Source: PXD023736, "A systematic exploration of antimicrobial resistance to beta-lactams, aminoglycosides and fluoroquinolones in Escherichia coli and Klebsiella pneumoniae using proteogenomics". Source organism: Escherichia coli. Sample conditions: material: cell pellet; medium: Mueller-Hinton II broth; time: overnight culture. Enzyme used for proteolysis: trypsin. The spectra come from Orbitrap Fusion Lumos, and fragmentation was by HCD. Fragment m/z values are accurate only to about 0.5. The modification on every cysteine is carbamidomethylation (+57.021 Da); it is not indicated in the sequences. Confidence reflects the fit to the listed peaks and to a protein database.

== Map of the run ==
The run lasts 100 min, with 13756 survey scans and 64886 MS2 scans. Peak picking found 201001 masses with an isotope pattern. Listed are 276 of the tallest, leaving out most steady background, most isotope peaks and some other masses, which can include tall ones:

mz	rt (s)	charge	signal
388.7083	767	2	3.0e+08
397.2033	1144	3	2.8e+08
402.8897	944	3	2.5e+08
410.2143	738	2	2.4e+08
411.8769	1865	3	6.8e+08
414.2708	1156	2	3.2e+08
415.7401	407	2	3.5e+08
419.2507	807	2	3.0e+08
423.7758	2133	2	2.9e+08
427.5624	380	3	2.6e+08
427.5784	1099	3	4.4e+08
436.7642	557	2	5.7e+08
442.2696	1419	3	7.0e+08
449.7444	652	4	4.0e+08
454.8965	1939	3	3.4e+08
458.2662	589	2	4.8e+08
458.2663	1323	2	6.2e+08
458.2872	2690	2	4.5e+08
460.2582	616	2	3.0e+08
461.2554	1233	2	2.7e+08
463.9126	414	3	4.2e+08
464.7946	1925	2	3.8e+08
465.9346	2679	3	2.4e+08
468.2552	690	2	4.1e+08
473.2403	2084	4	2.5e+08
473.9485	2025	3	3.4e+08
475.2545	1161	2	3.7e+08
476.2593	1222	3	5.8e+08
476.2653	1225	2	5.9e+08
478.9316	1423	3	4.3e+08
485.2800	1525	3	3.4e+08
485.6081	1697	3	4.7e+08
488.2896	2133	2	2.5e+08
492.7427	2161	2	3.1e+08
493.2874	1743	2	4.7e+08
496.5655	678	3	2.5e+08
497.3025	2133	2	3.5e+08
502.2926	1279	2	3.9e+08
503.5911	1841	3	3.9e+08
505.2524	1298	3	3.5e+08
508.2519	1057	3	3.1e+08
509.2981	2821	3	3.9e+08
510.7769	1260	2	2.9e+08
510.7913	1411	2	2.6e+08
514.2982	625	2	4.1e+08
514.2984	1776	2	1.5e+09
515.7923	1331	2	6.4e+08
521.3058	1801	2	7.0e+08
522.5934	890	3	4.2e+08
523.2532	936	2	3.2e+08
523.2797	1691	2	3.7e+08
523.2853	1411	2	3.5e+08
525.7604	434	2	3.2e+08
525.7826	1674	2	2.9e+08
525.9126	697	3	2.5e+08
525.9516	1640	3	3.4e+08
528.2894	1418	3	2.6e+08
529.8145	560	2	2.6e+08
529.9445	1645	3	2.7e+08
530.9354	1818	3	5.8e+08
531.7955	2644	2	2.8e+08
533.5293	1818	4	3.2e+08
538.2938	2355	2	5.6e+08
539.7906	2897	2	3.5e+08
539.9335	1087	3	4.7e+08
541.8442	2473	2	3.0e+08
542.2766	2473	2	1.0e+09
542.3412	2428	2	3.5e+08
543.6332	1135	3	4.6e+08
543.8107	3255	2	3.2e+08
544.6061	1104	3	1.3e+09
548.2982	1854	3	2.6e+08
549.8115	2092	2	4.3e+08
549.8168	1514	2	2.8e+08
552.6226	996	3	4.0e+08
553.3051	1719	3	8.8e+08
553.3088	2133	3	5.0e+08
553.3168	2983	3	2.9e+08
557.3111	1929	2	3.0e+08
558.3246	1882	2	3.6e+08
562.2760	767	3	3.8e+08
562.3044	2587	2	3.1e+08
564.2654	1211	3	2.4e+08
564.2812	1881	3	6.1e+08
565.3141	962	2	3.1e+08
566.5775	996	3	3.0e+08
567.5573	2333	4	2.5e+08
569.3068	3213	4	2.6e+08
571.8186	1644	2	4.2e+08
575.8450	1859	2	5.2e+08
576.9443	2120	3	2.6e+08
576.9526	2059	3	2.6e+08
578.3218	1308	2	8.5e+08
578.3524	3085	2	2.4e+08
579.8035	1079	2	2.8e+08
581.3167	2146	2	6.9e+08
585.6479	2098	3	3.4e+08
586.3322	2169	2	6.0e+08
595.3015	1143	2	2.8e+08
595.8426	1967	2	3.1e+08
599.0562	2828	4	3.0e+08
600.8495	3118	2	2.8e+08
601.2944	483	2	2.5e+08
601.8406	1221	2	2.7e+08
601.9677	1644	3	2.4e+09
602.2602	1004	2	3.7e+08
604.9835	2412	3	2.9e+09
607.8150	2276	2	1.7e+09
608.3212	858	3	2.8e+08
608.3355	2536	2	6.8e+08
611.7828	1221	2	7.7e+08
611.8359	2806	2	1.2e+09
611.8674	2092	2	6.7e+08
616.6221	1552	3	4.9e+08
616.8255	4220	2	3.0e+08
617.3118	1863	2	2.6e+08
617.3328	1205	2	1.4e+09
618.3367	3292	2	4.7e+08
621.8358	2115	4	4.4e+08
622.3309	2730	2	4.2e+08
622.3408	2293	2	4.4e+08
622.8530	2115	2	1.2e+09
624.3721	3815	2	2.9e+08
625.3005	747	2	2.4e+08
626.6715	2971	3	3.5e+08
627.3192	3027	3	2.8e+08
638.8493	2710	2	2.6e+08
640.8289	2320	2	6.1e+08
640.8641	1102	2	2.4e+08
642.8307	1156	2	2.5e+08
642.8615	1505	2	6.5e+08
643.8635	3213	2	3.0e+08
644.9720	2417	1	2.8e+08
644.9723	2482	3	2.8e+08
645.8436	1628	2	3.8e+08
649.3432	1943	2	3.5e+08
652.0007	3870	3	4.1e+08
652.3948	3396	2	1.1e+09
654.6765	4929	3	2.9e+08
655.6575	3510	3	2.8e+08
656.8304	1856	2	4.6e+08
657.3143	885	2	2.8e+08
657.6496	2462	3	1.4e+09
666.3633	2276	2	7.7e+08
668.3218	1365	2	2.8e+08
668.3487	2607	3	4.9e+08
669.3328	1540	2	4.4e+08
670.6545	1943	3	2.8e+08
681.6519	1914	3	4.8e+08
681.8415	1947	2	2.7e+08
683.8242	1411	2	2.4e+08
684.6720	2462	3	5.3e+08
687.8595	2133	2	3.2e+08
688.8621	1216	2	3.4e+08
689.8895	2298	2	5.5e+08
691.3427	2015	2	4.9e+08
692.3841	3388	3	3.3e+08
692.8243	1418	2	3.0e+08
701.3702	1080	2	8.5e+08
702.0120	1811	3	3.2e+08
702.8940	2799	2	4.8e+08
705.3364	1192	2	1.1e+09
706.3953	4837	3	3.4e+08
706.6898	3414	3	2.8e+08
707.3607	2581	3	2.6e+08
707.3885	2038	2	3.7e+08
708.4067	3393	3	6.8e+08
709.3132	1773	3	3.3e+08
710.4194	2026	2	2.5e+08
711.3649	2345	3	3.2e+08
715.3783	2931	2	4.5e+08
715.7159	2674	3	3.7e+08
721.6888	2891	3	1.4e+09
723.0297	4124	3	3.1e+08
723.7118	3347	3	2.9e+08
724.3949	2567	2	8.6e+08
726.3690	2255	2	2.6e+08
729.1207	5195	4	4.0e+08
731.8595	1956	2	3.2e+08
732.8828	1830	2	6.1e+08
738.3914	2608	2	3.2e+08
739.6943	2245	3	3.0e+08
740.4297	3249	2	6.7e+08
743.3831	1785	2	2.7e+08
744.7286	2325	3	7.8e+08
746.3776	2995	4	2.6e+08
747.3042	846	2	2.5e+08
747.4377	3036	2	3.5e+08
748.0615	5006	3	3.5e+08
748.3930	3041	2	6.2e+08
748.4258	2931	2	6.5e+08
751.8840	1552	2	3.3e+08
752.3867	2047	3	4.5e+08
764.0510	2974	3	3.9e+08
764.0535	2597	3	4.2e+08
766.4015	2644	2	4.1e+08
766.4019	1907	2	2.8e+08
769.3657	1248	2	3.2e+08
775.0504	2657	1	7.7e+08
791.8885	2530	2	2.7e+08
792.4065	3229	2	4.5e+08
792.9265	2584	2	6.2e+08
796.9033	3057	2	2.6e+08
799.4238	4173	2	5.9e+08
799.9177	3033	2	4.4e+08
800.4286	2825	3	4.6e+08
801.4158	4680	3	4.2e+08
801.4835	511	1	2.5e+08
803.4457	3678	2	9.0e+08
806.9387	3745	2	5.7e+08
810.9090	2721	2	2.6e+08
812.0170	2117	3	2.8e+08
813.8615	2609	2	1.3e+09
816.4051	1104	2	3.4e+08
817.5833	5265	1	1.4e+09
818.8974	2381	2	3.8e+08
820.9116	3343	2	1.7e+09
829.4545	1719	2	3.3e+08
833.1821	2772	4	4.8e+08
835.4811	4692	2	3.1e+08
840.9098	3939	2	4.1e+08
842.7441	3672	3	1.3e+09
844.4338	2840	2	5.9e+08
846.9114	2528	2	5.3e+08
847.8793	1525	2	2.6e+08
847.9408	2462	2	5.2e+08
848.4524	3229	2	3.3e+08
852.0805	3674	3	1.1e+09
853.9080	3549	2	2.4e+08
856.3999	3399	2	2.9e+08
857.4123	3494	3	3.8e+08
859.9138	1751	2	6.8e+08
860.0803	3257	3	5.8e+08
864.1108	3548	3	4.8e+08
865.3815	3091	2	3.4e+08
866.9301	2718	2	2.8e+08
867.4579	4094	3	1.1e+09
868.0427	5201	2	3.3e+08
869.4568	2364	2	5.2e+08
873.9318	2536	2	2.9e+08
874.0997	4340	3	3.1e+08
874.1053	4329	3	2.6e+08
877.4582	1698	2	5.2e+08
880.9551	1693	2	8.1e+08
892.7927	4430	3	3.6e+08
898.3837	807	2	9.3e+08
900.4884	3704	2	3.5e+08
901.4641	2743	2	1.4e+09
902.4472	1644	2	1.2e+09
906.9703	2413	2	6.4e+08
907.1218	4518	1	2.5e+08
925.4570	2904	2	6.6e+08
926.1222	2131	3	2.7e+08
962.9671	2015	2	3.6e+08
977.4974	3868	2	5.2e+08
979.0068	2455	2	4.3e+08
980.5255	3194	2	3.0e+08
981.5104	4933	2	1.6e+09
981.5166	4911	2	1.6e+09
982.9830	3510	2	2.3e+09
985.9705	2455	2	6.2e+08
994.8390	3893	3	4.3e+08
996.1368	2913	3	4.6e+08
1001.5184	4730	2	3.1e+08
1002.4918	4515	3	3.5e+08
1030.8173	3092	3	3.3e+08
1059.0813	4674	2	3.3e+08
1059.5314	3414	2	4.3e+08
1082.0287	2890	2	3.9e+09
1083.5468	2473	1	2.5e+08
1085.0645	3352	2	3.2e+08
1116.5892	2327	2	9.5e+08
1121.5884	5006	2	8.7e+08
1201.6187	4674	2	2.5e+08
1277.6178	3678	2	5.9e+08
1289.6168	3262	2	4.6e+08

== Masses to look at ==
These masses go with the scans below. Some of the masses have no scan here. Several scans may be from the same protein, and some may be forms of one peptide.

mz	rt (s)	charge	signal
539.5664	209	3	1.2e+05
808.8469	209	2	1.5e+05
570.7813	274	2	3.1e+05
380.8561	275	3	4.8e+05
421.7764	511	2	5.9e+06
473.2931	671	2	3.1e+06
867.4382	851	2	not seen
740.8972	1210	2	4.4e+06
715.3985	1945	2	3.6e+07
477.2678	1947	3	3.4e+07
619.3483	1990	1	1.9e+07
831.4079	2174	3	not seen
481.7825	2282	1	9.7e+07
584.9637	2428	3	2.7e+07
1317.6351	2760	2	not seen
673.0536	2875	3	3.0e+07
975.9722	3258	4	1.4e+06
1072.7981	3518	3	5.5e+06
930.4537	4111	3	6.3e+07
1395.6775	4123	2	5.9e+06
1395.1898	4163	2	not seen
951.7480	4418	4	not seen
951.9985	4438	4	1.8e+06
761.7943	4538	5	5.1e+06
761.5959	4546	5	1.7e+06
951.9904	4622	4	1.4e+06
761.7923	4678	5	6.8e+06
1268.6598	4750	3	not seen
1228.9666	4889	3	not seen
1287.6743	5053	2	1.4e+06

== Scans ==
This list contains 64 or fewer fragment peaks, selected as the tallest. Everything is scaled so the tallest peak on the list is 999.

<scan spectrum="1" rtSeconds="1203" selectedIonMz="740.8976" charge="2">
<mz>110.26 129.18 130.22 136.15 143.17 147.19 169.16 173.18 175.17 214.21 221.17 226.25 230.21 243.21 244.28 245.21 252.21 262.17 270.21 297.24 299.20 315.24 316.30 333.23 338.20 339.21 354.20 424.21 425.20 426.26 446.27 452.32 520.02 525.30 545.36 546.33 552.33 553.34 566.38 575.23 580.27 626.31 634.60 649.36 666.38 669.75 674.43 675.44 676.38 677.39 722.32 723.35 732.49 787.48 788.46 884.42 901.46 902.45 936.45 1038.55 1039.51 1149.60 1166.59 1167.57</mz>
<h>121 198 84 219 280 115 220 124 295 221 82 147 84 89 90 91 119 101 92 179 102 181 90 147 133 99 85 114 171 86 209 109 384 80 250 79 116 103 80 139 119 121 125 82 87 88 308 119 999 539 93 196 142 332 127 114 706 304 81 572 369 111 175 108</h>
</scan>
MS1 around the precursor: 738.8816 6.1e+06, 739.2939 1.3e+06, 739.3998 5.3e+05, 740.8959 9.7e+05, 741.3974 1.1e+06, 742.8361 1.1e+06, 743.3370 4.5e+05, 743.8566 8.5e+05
Top hit: AAATQHNLEVLASR
Confidence in the match: 0.99
From: Coenzyme A biosynthesis bifunctional protein CoaBC (coaBC, P0ABQ0)
Peak identities:
b2: 143.17
y1: 175.17
b3: 214.21
y2: 262.17
b4-H2O: 297.24
b4 or y3-H2O: 315.24
y3: 333.23
b5-H2O: 425.20
y4: 446.27
y9 2+: 520.02
y5: 545.36
y5 13C: 546.33
a6: 552.33
b6: 580.27
y11 2+: 634.60
a7: 666.38
y6: 674.43
y6 13C: 675.44
b7-H2O: 676.38
b7-H2O 13C: 677.39
y7: 787.48
y7 13C: 788.46
y8: 901.46
y8 13C: 902.45
b9: 936.45
y9: 1038.55
y9 13C: 1039.51
y10-NH3: 1149.60
y10: 1166.59
y10 13C: 1167.57

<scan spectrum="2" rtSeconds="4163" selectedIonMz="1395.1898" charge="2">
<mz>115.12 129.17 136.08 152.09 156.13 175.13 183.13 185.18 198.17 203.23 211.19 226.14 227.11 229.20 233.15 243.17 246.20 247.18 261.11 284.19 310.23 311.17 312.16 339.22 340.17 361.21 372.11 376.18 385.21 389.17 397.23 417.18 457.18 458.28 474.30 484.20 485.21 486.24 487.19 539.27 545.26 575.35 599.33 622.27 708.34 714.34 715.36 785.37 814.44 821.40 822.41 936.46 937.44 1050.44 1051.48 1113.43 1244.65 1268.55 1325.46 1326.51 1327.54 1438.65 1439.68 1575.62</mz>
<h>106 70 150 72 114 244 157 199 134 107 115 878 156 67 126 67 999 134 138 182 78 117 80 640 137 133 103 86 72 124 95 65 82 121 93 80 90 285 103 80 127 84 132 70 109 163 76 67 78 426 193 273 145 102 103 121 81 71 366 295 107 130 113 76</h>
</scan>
Top hit: TTVPQIFIDAQHIGGCDDLYALDAR
Confidence in the match: 0.90
From: Glutaredoxin 3 (grxC, P0AC64)
Peak identities:
Imm-Y: 136.08
y1 or a2: 175.13
b2-H2O: 185.18
b2: 203.23
y2-NH3: 229.20
y2: 246.20
b3-H2O: 284.19
y3: 361.21
y4-NH3: 457.18
y4: 474.30
y5: 545.26
b6-H2O: 622.27
y6: 708.34
y7: 821.40
y7 13C: 822.41
y8: 936.46
y8 13C: 937.44
y9: 1051.48
y22 2+: 1244.65
y11: 1268.55
y12: 1325.46
y12 13C: 1326.51
y13: 1438.65
y13 13C: 1439.68
y14: 1575.62

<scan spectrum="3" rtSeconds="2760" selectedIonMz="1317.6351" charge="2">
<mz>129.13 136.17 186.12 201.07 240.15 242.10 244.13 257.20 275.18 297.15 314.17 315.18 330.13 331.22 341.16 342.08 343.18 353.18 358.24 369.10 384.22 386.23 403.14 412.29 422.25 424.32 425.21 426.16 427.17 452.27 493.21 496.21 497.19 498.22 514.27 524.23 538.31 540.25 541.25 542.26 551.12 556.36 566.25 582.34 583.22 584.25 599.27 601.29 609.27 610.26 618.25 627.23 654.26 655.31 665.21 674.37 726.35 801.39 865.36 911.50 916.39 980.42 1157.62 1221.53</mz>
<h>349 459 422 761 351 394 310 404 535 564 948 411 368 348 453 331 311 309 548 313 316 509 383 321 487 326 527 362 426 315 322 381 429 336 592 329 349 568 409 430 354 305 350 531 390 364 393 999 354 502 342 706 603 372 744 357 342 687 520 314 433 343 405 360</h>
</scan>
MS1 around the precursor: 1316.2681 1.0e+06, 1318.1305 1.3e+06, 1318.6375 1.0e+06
Top hit: AEGQQLVNQAM(ox)GGILQDSINEM(ox)GAK
Confidence in the match: 0.99
From: Uncharacterized protein YggN (yggN, P0ADT1)
Peak identities:
y1-H2O: 129.13
b2: 201.07
y3-H2O: 257.20
y3: 275.18
b4-NH3: 369.10
b4: 386.23
y4: 422.25
b5-H2O: 496.21
b5-NH3: 497.19
b5: 514.27
y5: 551.12
b6-H2O: 609.27
b6-NH3: 610.26
b6: 627.23
y6: 665.21
b7: 726.35
y8: 865.36
y9: 980.42
y11: 1221.53

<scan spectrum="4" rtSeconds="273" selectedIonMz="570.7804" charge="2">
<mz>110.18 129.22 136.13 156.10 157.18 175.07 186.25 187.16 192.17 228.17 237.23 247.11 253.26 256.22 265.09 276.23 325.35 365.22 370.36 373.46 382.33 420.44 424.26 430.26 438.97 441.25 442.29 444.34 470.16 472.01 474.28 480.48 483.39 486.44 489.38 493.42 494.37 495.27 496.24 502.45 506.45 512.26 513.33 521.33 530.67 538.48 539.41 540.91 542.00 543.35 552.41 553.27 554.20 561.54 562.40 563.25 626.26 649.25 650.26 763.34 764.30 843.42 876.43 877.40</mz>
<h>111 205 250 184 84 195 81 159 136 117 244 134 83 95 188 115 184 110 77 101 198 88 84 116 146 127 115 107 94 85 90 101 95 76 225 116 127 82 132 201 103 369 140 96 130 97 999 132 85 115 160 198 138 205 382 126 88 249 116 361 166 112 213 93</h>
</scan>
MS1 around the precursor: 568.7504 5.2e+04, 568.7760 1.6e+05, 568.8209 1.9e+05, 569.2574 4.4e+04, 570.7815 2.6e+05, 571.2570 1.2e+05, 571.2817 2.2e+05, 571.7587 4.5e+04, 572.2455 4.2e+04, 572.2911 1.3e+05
Top hit: YTINHAREH
Confidence in the match: 0.99
From: 2Fe-2S ferredoxin (fdx, P0A9R5)
Peak identities:
Imm-H: 110.18
y1: 156.10
b2-H2O: 247.11
b2: 265.09
y5 2+: 325.35
y6 2+: 382.33
y3: 441.25
b4-H2O: 474.28
y8 2+: 489.38
y4: 512.26
y4 13C: 513.33
y5: 649.25
y5 13C: 650.26
y6: 763.34
y6 13C: 764.30
y7: 876.43
y7 13C: 877.40

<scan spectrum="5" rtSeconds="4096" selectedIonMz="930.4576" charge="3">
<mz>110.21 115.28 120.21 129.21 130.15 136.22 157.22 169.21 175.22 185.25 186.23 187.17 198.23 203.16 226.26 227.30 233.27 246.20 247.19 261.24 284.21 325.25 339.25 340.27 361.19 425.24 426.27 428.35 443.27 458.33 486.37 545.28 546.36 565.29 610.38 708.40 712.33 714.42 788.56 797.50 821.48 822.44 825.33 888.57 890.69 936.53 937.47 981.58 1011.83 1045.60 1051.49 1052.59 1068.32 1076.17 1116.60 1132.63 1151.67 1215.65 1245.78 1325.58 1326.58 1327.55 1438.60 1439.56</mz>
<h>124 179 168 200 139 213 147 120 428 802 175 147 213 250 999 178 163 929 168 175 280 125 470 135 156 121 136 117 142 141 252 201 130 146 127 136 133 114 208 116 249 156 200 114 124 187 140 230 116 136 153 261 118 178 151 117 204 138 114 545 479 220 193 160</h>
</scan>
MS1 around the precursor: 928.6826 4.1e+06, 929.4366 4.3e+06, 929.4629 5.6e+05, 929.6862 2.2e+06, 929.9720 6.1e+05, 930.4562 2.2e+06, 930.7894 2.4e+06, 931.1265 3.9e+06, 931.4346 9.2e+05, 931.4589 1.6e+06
The same neutral mass as scan 2, at another charge. Shared peaks include scan 2's y3, y5, y6, y7, y8, y9, y12 and y13.
Top hit: TTVPQIFIDAQHIGGCDDLYALDAR
Confidence in the match: 0.99
From: Glutaredoxin 3 (grxC, P0AC64)
Peak identities:
Imm-H: 110.21
Imm-F: 120.21
Imm-Y: 136.22
y1-H2O: 157.22
y1: 175.22
b2: 203.16
y2: 246.20
b3-H2O: 284.21
y3: 361.19
y5: 545.28
y6: 708.40
y14 2+: 788.56
y7: 821.48
y7 13C: 822.44
y8: 936.53
y8 13C: 937.47
y9: 1051.49
y12: 1325.58
y12 13C: 1326.58
y13: 1438.60
y13 13C: 1439.56

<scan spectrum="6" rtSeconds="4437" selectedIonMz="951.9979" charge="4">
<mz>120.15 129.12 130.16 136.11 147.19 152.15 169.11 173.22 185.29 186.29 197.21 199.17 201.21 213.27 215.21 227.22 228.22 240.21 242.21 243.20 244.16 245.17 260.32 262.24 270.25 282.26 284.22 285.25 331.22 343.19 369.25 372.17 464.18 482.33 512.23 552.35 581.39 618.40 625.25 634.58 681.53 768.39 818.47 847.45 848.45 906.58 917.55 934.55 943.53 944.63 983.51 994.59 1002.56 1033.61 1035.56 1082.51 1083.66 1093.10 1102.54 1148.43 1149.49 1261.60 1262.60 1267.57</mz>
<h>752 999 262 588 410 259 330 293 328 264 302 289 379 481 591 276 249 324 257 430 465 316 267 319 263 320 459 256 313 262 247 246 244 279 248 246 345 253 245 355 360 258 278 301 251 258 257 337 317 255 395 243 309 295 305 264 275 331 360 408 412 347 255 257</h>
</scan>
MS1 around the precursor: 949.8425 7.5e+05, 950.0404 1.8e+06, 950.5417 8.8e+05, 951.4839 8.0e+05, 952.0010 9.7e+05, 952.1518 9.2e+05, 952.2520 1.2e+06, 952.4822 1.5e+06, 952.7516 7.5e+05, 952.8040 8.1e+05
Top hit: ELEKLENSLGGIKDM(ox)GGLPDALFVIDADHEHIAIK isolated at M+1
Confidence in the match: 0.60
Competing matches: ELEKLEN(deam)SLGGIKDM(ox)GGLPDALFVIDADHEHIAIK (prob. 0.20)
A deamidated peptide is hard to tell from a heavier isotope of the unmodified one.
From: Small ribosomal subunit protein uS2 (rpsB, P0A7V2), if the peptide is right
Peak identities (first sequence):
Imm-F: 120.15
y1-H2O: 129.12
y1: 147.19
a2: 215.21
y2-H2O: 242.21
b2: 243.20
y2: 260.32
y3: 331.22
b3: 372.17
y5: 581.39
b18 3+: 634.58
y7: 847.45
b8: 943.53
y9: 1033.61
b21-H2O 2+: 1083.66
y31 3+: 1102.54
y10: 1148.43
b22 2+: 1149.49
y11: 1261.60
y11 13C: 1262.60

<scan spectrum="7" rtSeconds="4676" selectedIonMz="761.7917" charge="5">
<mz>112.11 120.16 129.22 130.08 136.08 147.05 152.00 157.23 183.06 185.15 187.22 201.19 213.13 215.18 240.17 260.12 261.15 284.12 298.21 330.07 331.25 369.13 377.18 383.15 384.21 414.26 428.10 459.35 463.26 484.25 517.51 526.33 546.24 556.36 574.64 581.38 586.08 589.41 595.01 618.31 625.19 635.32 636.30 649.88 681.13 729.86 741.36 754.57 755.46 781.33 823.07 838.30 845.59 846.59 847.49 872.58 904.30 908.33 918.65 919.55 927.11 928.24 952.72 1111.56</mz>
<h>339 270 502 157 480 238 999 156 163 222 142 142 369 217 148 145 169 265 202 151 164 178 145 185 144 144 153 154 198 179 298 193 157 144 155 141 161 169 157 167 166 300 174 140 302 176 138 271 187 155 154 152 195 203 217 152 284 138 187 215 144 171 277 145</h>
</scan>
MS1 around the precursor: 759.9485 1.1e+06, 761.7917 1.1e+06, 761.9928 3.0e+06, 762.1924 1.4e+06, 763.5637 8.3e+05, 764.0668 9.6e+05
Top hit: ELEKLEN(deam)SLGGIKDM(ox)GGLPDALFVIDADHEHIAIK
Confidence in the match: 0.50
Competing matches: ELEKLENSLGGIKDM(ox)GGLPDALFVIDADHEHIAIK isolated at M+1 (prob. 0.20)
A deamidated peptide is hard to tell from a heavier isotope of the unmodified one.
From: Small ribosomal subunit protein uS2 (rpsB, P0A7V2), if the peptide is right
Peak identities (first sequence):
Imm-F: 120.16
y1-H2O: 129.22
y1: 147.05
a2: 215.18
y2: 260.12
y3: 331.25
y9 2+: 517.51
y5: 581.38
y12 2+: 681.13
y15 2+: 846.59
y7: 847.49
y17 2+: 952.72

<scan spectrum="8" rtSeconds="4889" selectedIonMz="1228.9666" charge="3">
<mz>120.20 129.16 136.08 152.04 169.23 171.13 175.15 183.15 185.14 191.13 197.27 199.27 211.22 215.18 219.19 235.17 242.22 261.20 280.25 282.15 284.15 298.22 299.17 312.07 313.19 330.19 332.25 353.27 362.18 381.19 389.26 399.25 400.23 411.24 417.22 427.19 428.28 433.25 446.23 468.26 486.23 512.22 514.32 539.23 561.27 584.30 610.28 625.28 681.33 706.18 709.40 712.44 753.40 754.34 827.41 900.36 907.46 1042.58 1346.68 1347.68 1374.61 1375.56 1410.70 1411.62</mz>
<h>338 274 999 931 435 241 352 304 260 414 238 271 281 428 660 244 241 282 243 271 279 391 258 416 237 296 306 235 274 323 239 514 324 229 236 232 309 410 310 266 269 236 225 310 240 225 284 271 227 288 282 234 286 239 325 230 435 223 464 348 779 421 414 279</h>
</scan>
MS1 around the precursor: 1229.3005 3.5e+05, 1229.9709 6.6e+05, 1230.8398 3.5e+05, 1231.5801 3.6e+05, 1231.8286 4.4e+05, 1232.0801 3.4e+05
Top hit: AFITPLSLQAVSGYPVSDSLLDPAAEAAM(ox)GHIELGK
Confidence in the match: 0.90
From: Coenzyme A biosynthesis bifunctional protein CoaBC (coaBC, P0ABQ0)
Peak identities:
Imm-F: 120.20
y1-H2O: 129.16
Imm-Y: 136.08
a2: 191.13
b2: 219.19
y5 2+: 280.25
b3: 332.25
y4-H2O: 428.28
b4: 433.25
y4: 446.23
y9 2+ or b9 2+: 486.23
b5-H2O: 512.22
b6-H2O: 625.28
y20 3+: 681.33
b7-H2O: 712.44
y7: 753.40
y8: 900.36
y10 or b10: 1042.58
y14: 1410.70
y14 13C: 1411.62

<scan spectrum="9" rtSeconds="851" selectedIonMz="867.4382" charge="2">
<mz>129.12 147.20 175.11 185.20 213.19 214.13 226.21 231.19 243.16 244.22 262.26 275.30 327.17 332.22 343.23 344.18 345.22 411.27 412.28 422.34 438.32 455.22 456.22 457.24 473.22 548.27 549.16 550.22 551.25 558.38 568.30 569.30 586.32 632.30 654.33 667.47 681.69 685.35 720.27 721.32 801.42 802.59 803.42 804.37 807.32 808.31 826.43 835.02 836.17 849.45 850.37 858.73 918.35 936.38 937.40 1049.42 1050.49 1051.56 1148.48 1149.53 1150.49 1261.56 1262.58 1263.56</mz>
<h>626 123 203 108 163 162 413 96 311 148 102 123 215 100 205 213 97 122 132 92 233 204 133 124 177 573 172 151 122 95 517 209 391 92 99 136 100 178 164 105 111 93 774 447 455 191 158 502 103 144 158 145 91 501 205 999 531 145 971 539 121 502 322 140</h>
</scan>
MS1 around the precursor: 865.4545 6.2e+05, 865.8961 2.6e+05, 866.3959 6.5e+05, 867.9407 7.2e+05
Top hit: ETNKLVIESGDSAQSR
Confidence in the match: 0.99
From: UPF0482 protein YnfB (ynfB, Q8X7A0)
Peak identities:
y1: 175.11
b2: 231.19
y2: 262.26
b3-H2O: 327.17
b4-H2O: 455.22
b4: 473.22
y5: 548.27
y5 13C: 549.16
a5: 558.38
b5-H2O: 568.30
b5: 586.32
b6: 685.35
y7: 720.27
y8: 807.32
y8 13C: 808.31
y9-H2O: 918.35
y9: 936.38
y9 13C: 937.40
y10: 1049.42
y10 13C: 1050.49
y11: 1148.48
y11 13C: 1149.53
y12: 1261.56
y12 13C: 1262.58

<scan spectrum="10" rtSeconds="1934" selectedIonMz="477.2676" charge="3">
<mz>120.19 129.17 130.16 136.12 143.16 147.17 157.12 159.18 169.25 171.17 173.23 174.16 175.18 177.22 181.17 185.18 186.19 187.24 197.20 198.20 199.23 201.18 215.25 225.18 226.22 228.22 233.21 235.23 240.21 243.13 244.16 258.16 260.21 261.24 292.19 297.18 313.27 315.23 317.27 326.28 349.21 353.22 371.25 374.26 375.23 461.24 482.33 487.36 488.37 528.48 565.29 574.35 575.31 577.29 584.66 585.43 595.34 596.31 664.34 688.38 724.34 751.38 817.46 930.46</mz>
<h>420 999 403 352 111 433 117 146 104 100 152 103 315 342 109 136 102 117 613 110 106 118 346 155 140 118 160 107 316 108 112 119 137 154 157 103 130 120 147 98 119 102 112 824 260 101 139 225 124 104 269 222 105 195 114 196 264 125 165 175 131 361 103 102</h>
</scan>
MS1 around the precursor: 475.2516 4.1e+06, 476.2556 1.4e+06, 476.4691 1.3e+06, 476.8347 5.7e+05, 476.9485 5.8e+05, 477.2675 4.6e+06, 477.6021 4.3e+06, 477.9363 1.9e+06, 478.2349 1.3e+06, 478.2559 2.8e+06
Top hit: ELEKLENSLGGIK
Confidence in the match: 0.99
From: Small ribosomal subunit protein uS2 (rpsB, P0A7V2)
Peak identities:
y1-H2O: 129.17
y1: 147.17
y3 2+: 159.18
a2: 215.25
b2-H2O: 225.18
b2: 243.13
y5 2+: 244.16
y2: 260.21
y3: 317.27
y4: 374.26
y4 13C: 375.23
y5: 487.36
y6: 574.35
y6 13C: 575.31
b5-H2O: 595.34
y7: 688.38
y8: 817.46
y9: 930.46

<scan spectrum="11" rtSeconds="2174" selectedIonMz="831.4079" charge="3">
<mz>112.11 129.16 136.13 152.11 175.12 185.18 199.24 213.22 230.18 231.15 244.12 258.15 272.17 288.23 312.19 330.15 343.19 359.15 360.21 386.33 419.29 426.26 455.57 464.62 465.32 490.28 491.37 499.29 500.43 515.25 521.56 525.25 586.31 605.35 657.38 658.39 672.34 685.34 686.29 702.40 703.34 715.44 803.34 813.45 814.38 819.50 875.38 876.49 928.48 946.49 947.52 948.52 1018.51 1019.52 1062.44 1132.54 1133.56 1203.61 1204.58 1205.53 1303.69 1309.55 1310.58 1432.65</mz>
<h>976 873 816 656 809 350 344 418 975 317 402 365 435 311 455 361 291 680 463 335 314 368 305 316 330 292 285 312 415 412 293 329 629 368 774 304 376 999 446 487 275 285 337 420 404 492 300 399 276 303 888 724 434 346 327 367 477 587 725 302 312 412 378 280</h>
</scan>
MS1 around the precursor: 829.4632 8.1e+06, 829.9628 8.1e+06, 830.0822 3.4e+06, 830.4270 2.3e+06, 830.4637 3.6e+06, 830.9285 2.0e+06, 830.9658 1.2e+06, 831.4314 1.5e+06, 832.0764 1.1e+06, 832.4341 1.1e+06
Top hit: RAASEAVKDAALSCDQFFVNHR
Confidence in the match: 0.99
From: Small ribosomal subunit protein uS2 (rpsB, P0A7V2)
Peak identities:
a1: 129.16
y1: 175.12
b5 2+: 258.15
y2: 312.19
b7 2+: 343.19
b4: 386.33
y3: 426.26
b10 2+: 500.43
b5: 515.25
y4: 525.25
b6: 586.31
y5: 672.34
b7: 685.34
b7 13C: 686.29
b8: 813.45
y6: 819.50
b9: 928.48
y7: 947.52
y8: 1062.44
y10: 1309.55
y10 13C: 1310.58

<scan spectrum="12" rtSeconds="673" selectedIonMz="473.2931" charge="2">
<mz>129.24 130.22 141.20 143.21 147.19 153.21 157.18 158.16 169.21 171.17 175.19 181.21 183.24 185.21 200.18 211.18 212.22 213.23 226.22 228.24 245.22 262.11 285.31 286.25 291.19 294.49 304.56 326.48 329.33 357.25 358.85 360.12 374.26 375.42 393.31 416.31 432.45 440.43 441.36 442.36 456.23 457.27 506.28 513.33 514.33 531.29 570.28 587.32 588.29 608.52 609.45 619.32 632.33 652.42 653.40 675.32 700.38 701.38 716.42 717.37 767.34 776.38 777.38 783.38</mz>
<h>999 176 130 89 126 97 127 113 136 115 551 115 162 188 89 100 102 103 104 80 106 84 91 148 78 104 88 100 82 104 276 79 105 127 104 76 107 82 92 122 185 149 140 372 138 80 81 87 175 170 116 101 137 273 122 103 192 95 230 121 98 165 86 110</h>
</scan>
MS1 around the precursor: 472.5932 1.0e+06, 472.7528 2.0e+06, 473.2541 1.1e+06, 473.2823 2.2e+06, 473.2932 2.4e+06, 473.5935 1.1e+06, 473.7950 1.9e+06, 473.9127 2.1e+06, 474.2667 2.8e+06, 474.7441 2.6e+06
Top hit: KVVILMDK
Confidence in the match: 0.90
From: Putative transposon gamma-delta 80.3 kDa protein (tnpX, Q00042)
Peak identities:
y1-H2O: 129.24
y1: 147.19
a2: 200.18
b2-NH3: 211.18
b2: 228.24
y2: 262.11
y6 2+: 360.12
y3: 393.31
b4: 440.43
y4: 506.28
y5: 619.32

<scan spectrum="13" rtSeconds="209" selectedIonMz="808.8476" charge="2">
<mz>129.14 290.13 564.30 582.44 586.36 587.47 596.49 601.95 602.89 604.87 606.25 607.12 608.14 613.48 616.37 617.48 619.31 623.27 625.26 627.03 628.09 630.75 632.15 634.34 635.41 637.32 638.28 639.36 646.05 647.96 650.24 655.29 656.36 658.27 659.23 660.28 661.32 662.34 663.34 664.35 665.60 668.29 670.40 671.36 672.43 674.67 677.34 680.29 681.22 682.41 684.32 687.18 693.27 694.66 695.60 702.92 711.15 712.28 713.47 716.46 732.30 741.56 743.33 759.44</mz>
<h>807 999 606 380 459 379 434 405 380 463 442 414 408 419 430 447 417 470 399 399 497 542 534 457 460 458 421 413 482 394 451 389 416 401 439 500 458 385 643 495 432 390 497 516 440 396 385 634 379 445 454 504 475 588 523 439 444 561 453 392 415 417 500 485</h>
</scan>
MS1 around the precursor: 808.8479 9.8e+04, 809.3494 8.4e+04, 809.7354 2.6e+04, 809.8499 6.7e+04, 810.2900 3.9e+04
Top hit: HTGNM(ox)ADEPETKPSS
Confidence in the match: 0.90
From: Glutathione-regulated potassium-efflux system protein KefC (kefC, Q8XA20)
Peak identities:
y3: 290.13
b7: 743.33

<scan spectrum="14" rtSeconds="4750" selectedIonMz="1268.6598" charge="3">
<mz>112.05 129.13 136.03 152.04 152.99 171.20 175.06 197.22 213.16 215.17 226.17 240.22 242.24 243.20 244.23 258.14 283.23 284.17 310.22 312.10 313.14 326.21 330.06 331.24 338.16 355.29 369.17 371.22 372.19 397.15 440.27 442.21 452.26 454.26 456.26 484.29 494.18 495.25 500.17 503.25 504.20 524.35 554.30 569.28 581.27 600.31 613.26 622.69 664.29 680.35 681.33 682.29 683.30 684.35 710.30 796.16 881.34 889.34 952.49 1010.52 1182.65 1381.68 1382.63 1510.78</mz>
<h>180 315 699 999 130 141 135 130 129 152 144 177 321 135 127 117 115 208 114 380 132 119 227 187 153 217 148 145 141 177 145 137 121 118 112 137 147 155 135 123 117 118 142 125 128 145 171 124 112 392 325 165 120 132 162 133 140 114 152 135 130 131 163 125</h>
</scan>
Top hit: ELEKLENSLGGIKDM(ox)GGLPDALFVIDADHEHIAIK
Confidence in the match: 0.90
From: Small ribosomal subunit protein uS2 (rpsB, P0A7V2)
Peak identities:
y1-H2O: 129.13
a2: 215.17
y2-H2O: 242.24
b4: 500.17
y5: 581.27
b5: 613.26
y6: 710.30
y17 2+: 952.49

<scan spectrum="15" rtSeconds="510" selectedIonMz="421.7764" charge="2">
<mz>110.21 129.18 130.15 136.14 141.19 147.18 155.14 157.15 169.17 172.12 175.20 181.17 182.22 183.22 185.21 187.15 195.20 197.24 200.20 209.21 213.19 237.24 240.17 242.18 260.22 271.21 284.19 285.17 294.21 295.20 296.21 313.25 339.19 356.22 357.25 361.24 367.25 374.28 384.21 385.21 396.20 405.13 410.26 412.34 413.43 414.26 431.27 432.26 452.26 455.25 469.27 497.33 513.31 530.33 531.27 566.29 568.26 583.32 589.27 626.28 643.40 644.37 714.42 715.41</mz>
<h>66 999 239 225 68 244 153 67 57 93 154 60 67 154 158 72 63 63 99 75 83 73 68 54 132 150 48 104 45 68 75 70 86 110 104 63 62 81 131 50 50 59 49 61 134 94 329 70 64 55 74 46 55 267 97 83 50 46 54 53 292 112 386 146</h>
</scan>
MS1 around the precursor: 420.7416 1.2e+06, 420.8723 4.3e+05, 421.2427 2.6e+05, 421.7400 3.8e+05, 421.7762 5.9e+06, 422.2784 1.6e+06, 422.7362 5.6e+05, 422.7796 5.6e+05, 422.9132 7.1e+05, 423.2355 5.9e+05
Top hit: KALVGNLK
Confidence in the match: 0.99
From: Uncharacterized protein YggN (yggN, P0ADT1)
Peak identities:
y1-H2O: 129.18
y1: 147.18
a2: 172.12
b2-H2O: 182.22
b2-NH3: 183.22
b2: 200.20
y2-H2O: 242.18
y2: 260.22
a3: 285.17
b3-H2O: 295.20
b3-NH3: 296.21
b3: 313.25
y3-H2O: 356.22
y3: 374.28
b4: 412.34
y4: 431.27
y4 13C: 432.26
b5-NH3: 452.26
b5: 469.27
y5-NH3: 513.31
y5: 530.33
y5 13C: 531.27
b6-NH3: 566.29
b6: 583.32
y6: 643.40
y6 13C: 644.37
y7: 714.42
y7 13C: 715.41

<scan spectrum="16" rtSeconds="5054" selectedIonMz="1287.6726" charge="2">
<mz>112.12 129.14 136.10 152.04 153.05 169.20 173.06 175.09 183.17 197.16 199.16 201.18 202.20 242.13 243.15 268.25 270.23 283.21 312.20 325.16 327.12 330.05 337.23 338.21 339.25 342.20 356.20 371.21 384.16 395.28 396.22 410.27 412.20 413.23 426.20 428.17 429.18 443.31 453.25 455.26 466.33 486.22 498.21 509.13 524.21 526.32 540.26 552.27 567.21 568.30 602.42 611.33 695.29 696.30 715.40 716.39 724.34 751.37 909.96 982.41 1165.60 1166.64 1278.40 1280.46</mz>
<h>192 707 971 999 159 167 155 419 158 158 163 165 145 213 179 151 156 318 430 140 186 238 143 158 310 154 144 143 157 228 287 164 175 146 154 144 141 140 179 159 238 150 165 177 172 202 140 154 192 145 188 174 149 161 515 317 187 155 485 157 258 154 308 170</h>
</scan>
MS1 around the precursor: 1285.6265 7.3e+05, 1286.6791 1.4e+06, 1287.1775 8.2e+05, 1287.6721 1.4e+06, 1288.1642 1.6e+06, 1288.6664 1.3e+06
Top hit: SGGNPLQNVLGSLGGLQSSIQTEW(kyn)K
Confidence in the match: 0.35
From: Uncharacterized protein YggN (yggN, P0ADT1), if the peptide is right
Peak identities:
y1-H2O: 129.14
y2: 337.23
b5-H2O: 395.28
b5-NH3: 396.22
y3: 466.33
a6: 498.21
b6-NH3: 509.13
b6: 526.32
y4: 567.21
y5: 695.29
b8-NH3: 751.37
y8: 982.41
p-H2O 2+: 1278.40
y11: 1280.46

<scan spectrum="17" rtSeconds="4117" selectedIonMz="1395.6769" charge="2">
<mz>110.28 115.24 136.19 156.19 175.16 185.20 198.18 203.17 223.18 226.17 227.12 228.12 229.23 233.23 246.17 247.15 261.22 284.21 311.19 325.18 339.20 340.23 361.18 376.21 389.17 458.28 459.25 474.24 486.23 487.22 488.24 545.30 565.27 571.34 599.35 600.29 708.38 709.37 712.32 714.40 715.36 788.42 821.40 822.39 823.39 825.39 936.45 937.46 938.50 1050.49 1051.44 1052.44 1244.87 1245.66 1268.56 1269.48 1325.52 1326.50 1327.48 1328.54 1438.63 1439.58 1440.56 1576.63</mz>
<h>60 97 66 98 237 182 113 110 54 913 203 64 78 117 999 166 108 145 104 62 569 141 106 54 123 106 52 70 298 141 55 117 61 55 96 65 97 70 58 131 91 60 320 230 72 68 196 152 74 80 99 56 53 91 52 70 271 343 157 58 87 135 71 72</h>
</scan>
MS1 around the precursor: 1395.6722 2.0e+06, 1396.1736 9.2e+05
Top hit: TTVPQIFIDAQHIGGCDDLYALDAR isolated at M+1
Confidence in the match: 0.30
Competing matches: TTVPQ(deam)IFIDAQHIGGCDDLYALDAR (prob. 0.25); TTVPQIFIDAQ(deam)HIGGCDDLYALDAR (prob. 0.20)
From: Glutaredoxin 3 (grxC, P0AC64), if the peptide is right
Peak identities (first sequence):
Imm-Y: 136.19
y1: 175.16
b2-H2O: 185.20
b2: 203.17
y2-NH3: 229.23
y2: 246.17
b3-H2O: 284.21
y3: 361.18
y4: 474.24
y5: 545.30
y6: 708.38
y14 2+: 788.42
y7: 821.40
y8: 936.45
y9: 1051.44
y9 13C: 1052.44
y22 2+: 1244.87
y11: 1268.56
y12: 1325.52
y13: 1438.63

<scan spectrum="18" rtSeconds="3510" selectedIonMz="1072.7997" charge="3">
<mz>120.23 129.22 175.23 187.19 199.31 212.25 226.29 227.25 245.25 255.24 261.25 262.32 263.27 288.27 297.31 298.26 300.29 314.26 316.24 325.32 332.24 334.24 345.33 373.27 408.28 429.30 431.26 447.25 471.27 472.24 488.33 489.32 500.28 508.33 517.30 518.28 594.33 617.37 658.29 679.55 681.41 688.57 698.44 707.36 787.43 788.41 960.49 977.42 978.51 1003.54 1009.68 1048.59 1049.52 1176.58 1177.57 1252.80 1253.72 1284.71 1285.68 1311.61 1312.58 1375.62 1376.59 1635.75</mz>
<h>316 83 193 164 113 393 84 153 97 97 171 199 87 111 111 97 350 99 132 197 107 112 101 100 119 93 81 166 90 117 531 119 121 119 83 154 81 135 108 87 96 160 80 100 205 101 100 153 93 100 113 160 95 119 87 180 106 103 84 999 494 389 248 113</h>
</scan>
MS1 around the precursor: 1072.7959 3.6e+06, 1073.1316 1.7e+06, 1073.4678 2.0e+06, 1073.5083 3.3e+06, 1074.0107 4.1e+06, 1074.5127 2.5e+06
Top hit: EGFDSLPESSEQEDDM(ox)LDKAW(kyn)GLEPESR
Confidence in the match: 0.40
From: 2Fe-2S ferredoxin (fdx, P0A9R5), if the peptide is right
Peak identities:
Imm-F: 120.23
y1: 175.23
b2: 187.19
y2: 262.32
b3-H2O: 316.24
b6 2+: 325.32
b3: 334.24
y3-H2O: 373.27
b4-H2O: 431.26
y4-NH3: 471.27
y4: 488.33
y4 13C: 489.32
b5-H2O: 518.28
y5: 617.37
y7: 787.43
y7 13C: 788.41
y8-NH3: 960.49
y8: 977.42
y8 13C: 978.51
y9: 1048.59
y10: 1176.58
y10 13C: 1177.57
y22 2+: 1284.71
y24-H2O 2+: 1375.62

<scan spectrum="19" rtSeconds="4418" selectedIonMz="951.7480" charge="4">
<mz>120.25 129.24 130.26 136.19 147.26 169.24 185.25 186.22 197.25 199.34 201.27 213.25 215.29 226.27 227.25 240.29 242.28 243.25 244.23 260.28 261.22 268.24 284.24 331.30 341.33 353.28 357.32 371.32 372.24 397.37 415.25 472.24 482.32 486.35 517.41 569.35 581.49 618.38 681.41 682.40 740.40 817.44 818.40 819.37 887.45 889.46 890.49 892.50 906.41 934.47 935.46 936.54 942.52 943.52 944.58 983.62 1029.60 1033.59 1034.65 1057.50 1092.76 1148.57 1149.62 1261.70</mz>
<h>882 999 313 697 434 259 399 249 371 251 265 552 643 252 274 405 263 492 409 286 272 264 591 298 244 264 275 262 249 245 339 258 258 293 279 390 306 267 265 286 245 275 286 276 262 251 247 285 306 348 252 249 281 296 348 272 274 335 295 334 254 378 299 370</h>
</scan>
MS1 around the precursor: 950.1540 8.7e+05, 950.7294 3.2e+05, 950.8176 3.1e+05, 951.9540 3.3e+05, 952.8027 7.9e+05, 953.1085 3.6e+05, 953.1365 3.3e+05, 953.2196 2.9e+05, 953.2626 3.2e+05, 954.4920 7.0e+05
Compared with scan 10, this peptide measures about 2374.18 Da heavier. The peaks in common include scan 10's b2, y1 and y2.
Top hit: ELEKLENSLGGIKDM(ox)GGLPDALFVIDADHEHIAIK
Confidence in the match: 0.90
From: Small ribosomal subunit protein uS2 (rpsB, P0A7V2)
Peak identities:
Imm-F: 120.25
y1-H2O: 129.24
y1: 147.26
a2: 215.29
y2-H2O: 242.28
b2: 243.25
y2: 260.28
y3: 331.30
b8 2+ or a4: 472.24
b4-H2O: 482.32
y9 2+: 517.41
y5: 581.49
b8: 943.52
y28 3+: 983.62
y9: 1033.59
b20 2+: 1057.50
b21 2+: 1092.76
y10: 1148.57
y10 13C: 1149.62
y11: 1261.70

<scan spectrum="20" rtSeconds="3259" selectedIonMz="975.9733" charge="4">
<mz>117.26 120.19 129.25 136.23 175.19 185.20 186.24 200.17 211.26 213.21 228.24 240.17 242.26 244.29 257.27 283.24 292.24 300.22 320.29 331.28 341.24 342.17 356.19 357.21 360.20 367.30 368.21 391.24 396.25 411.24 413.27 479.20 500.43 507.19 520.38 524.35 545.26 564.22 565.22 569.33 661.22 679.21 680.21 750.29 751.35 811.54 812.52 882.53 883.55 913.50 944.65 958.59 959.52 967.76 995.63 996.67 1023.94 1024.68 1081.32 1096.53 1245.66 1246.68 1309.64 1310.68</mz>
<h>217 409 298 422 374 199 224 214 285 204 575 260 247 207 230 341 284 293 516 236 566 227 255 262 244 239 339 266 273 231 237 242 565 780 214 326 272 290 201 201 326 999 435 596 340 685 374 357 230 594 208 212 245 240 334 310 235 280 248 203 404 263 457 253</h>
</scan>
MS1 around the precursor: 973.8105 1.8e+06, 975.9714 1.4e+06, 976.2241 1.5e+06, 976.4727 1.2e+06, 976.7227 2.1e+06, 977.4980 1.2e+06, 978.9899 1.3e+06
Top hit: VQQGNLQPDQIDEEM(ox)LNQHVCM(ox)HELAPVDLVIR
Confidence in the match: 0.90
From: Ditrans,polycis-undecaprenyl-diphosphate synthase ((2E,6E)-farnesyl-diphosphate specific) (uppS, P60474)
Peak identities:
y1: 175.19
a2: 200.17
b2: 228.24
b3: 356.19
b4-NH3: 396.25
b4: 413.27
y4: 500.43
y7: 811.54
y7 13C: 812.52
y8: 882.53
y8 13C: 883.55
y9: 995.63
y17 2+: 1023.94
b28 3+: 1096.53

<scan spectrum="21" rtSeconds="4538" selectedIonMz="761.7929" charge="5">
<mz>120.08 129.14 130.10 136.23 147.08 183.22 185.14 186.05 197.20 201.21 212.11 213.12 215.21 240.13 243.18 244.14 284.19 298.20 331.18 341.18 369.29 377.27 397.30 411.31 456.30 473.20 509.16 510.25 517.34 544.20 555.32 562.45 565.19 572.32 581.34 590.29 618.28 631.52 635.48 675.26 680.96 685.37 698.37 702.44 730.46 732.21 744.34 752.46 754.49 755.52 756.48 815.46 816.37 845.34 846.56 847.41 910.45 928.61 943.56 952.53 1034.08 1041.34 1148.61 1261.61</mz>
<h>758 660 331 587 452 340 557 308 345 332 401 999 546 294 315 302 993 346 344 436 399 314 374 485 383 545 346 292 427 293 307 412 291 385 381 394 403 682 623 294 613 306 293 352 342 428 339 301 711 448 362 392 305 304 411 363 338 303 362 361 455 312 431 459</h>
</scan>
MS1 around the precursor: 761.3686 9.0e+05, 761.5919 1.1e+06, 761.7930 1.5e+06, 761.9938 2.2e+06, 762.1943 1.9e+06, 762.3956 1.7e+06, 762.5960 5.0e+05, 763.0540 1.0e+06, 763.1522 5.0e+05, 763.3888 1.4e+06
Top hit: ELEKLENSLGGIKDM(ox)GGLPDALFVIDADHEHIAIK isolated at M+1
Confidence in the match: 0.35
Competing matches: ELEKLEN(deam)SLGGIKDM(ox)GGLPDALFVIDADHEHIAIK (prob. 0.30)
A deamidated peptide is hard to tell from a heavier isotope of the unmodified one.
From: Small ribosomal subunit protein uS2 (rpsB, P0A7V2), if the peptide is right
Peak identities (first sequence):
Imm-F: 120.08
y1: 147.08
a2: 215.21
b2: 243.18
y3: 331.18
y5: 581.34
y17 3+: 635.48
b8: 943.56
y17 2+: 952.53
y10: 1148.61
y11: 1261.61

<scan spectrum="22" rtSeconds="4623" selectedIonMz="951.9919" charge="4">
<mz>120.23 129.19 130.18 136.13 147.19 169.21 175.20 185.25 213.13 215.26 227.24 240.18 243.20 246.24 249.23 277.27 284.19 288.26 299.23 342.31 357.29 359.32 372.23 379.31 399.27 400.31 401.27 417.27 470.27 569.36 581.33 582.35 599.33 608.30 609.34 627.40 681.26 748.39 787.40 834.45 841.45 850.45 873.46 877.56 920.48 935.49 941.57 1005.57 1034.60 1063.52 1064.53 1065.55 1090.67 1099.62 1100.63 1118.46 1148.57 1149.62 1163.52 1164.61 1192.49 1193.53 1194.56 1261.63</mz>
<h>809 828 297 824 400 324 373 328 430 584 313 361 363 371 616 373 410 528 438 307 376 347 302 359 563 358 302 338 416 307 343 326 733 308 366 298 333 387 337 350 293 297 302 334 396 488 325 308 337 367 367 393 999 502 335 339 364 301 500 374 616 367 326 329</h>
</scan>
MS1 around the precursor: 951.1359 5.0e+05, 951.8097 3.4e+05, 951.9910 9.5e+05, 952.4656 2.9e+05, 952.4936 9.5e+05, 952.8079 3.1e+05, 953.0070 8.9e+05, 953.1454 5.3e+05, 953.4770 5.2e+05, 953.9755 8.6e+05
Top hit: ELEKLEN(deam)SLGGIKDM(ox)GGLPDALFVIDADHEHIAIK
Confidence in the match: 0.40
Competing matches: ELEKLENSLGGIKDM(ox)GGLPDALFVIDADHEHIAIK isolated at M+1 (prob. 0.25)
A deamidated peptide is hard to tell from a heavier isotope of the unmodified one.
From: Small ribosomal subunit protein uS2 (rpsB, P0A7V2), if the peptide is right
Peak identities (first sequence):
Imm-F: 120.23
y1: 147.19
a2: 215.26
b2: 243.20
b3: 372.23
y5: 581.33
y23 3+: 841.45
y10: 1148.57
y11: 1261.63

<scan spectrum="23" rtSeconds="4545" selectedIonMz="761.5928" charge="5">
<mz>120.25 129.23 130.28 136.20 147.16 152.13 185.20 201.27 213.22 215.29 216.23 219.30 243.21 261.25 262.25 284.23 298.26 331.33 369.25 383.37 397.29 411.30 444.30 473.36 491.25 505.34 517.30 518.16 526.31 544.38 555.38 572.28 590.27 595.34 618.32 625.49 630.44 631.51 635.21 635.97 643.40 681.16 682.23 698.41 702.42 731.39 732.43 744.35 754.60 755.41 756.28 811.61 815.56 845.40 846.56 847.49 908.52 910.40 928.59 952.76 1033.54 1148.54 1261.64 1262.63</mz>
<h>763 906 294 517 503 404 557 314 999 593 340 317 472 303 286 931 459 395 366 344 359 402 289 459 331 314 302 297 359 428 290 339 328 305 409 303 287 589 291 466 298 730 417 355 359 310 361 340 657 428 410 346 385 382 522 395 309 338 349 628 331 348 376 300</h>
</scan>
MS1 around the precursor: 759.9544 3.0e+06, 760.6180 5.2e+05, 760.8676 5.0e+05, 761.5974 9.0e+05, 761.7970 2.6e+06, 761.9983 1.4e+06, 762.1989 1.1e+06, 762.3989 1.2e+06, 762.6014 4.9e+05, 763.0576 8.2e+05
Same neutral mass as scan 19, at another charge, but 2 min later. The peaks in common include that scan's b2, y1, y3, y9, y10 and y11.
Top hit: ELEKLENSLGGIKDM(ox)GGLPDALFVIDADHEHIAIK
Confidence in the match: 0.90
From: Small ribosomal subunit protein uS2 (rpsB, P0A7V2)
Peak identities:
Imm-F: 120.25
y1: 147.16
a2: 215.29
b2: 243.21
y3: 331.33
y4: 444.30
y17 2+: 952.76
y9: 1033.54
y10: 1148.54
y11: 1261.64
y11 13C: 1262.63

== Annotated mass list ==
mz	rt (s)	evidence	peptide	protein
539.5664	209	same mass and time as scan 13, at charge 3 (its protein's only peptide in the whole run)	HTGNM(ox)ADEPETKPSS	kefC (rests on one peptide)
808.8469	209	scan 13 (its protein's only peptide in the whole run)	HTGNM(ox)ADEPETKPSS	kefC (rests on one peptide)
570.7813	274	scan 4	YTINHAREH	fdx
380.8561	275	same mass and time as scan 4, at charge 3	YTINHAREH	fdx
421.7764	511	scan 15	KALVGNLK	yggN
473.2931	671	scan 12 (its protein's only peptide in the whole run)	KVVILMDK	tnpX (rests on one peptide)
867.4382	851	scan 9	ETNKLVIESGDSAQSR	ynfB
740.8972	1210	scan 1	AAATQHNLEVLASR	coaBC
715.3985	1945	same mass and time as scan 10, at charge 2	ELEKLENSLGGIK	rpsB
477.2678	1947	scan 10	ELEKLENSLGGIK	rpsB
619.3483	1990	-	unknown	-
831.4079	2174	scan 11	RAASEAVKDAALSCDQFFVNHR	rpsB
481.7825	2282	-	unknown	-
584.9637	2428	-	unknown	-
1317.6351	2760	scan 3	AEGQQLVNQAM(ox)GGILQDSINEM(ox)GAK	yggN
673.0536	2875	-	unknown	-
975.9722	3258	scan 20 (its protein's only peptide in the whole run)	VQQGNLQPDQIDEEM(ox)LNQHVCM(ox)HELAPVDLVIR	uppS (rests on one peptide)
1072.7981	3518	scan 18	EGFDSLPESSEQEDDM(ox)LDKAW(kyn)GLEPESR (only a guess)	fdx, if the peptide is right
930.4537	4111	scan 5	TTVPQIFIDAQHIGGCDDLYALDAR	grxC
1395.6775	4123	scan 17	TTVPQIFIDAQHIGGCDDLYALDAR isolated at M+1 (only a guess)	grxC, if the peptide is right
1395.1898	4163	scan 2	TTVPQIFIDAQHIGGCDDLYALDAR	grxC
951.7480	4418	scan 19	ELEKLENSLGGIKDM(ox)GGLPDALFVIDADHEHIAIK	rpsB
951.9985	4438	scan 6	ELEKLENSLGGIKDM(ox)GGLPDALFVIDADHEHIAIK isolated at M+1 (uncertain)	rpsB, if the peptide is right
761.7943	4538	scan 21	ELEKLENSLGGIKDM(ox)GGLPDALFVIDADHEHIAIK isolated at M+1 (only a guess)	rpsB, if the peptide is right
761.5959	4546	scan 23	ELEKLENSLGGIKDM(ox)GGLPDALFVIDADHEHIAIK	rpsB
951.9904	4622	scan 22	ELEKLEN(deam)SLGGIKDM(ox)GGLPDALFVIDADHEHIAIK (only a guess)	rpsB, if the peptide is right
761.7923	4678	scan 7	ELEKLEN(deam)SLGGIKDM(ox)GGLPDALFVIDADHEHIAIK (only a guess)	rpsB, if the peptide is right
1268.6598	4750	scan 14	ELEKLENSLGGIKDM(ox)GGLPDALFVIDADHEHIAIK	rpsB
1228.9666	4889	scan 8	AFITPLSLQAVSGYPVSDSLLDPAAEAAM(ox)GHIELGK	coaBC
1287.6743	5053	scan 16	SGGNPLQNVLGSLGGLQSSIQTEW(kyn)K (only a guess)	yggN, if the peptide is right

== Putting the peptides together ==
- Scans 1 and 8: 2 peptides of Coenzyme A biosynthesis bifunctional protein CoaBC (coaBC, P0ABQ0). These scans cover residues 45-80 and 131-144 of its 406 residues.
- Scans 3 and 15: 2 peptides of Uncharacterized protein YggN (yggN, P0ADT1). These scans cover residues 154-178 and 232-239 of its 239 residues. Scan 16 may belong here too.
- Scans 10, 11, 14, 19 and 23: 3 peptides of Small ribosomal subunit protein uS2 (rpsB, P0A7V2). These scans cover residues 74-95 and 140-174 of its 241 residues. Scans 6, 7, 21 and 22 may belong here too.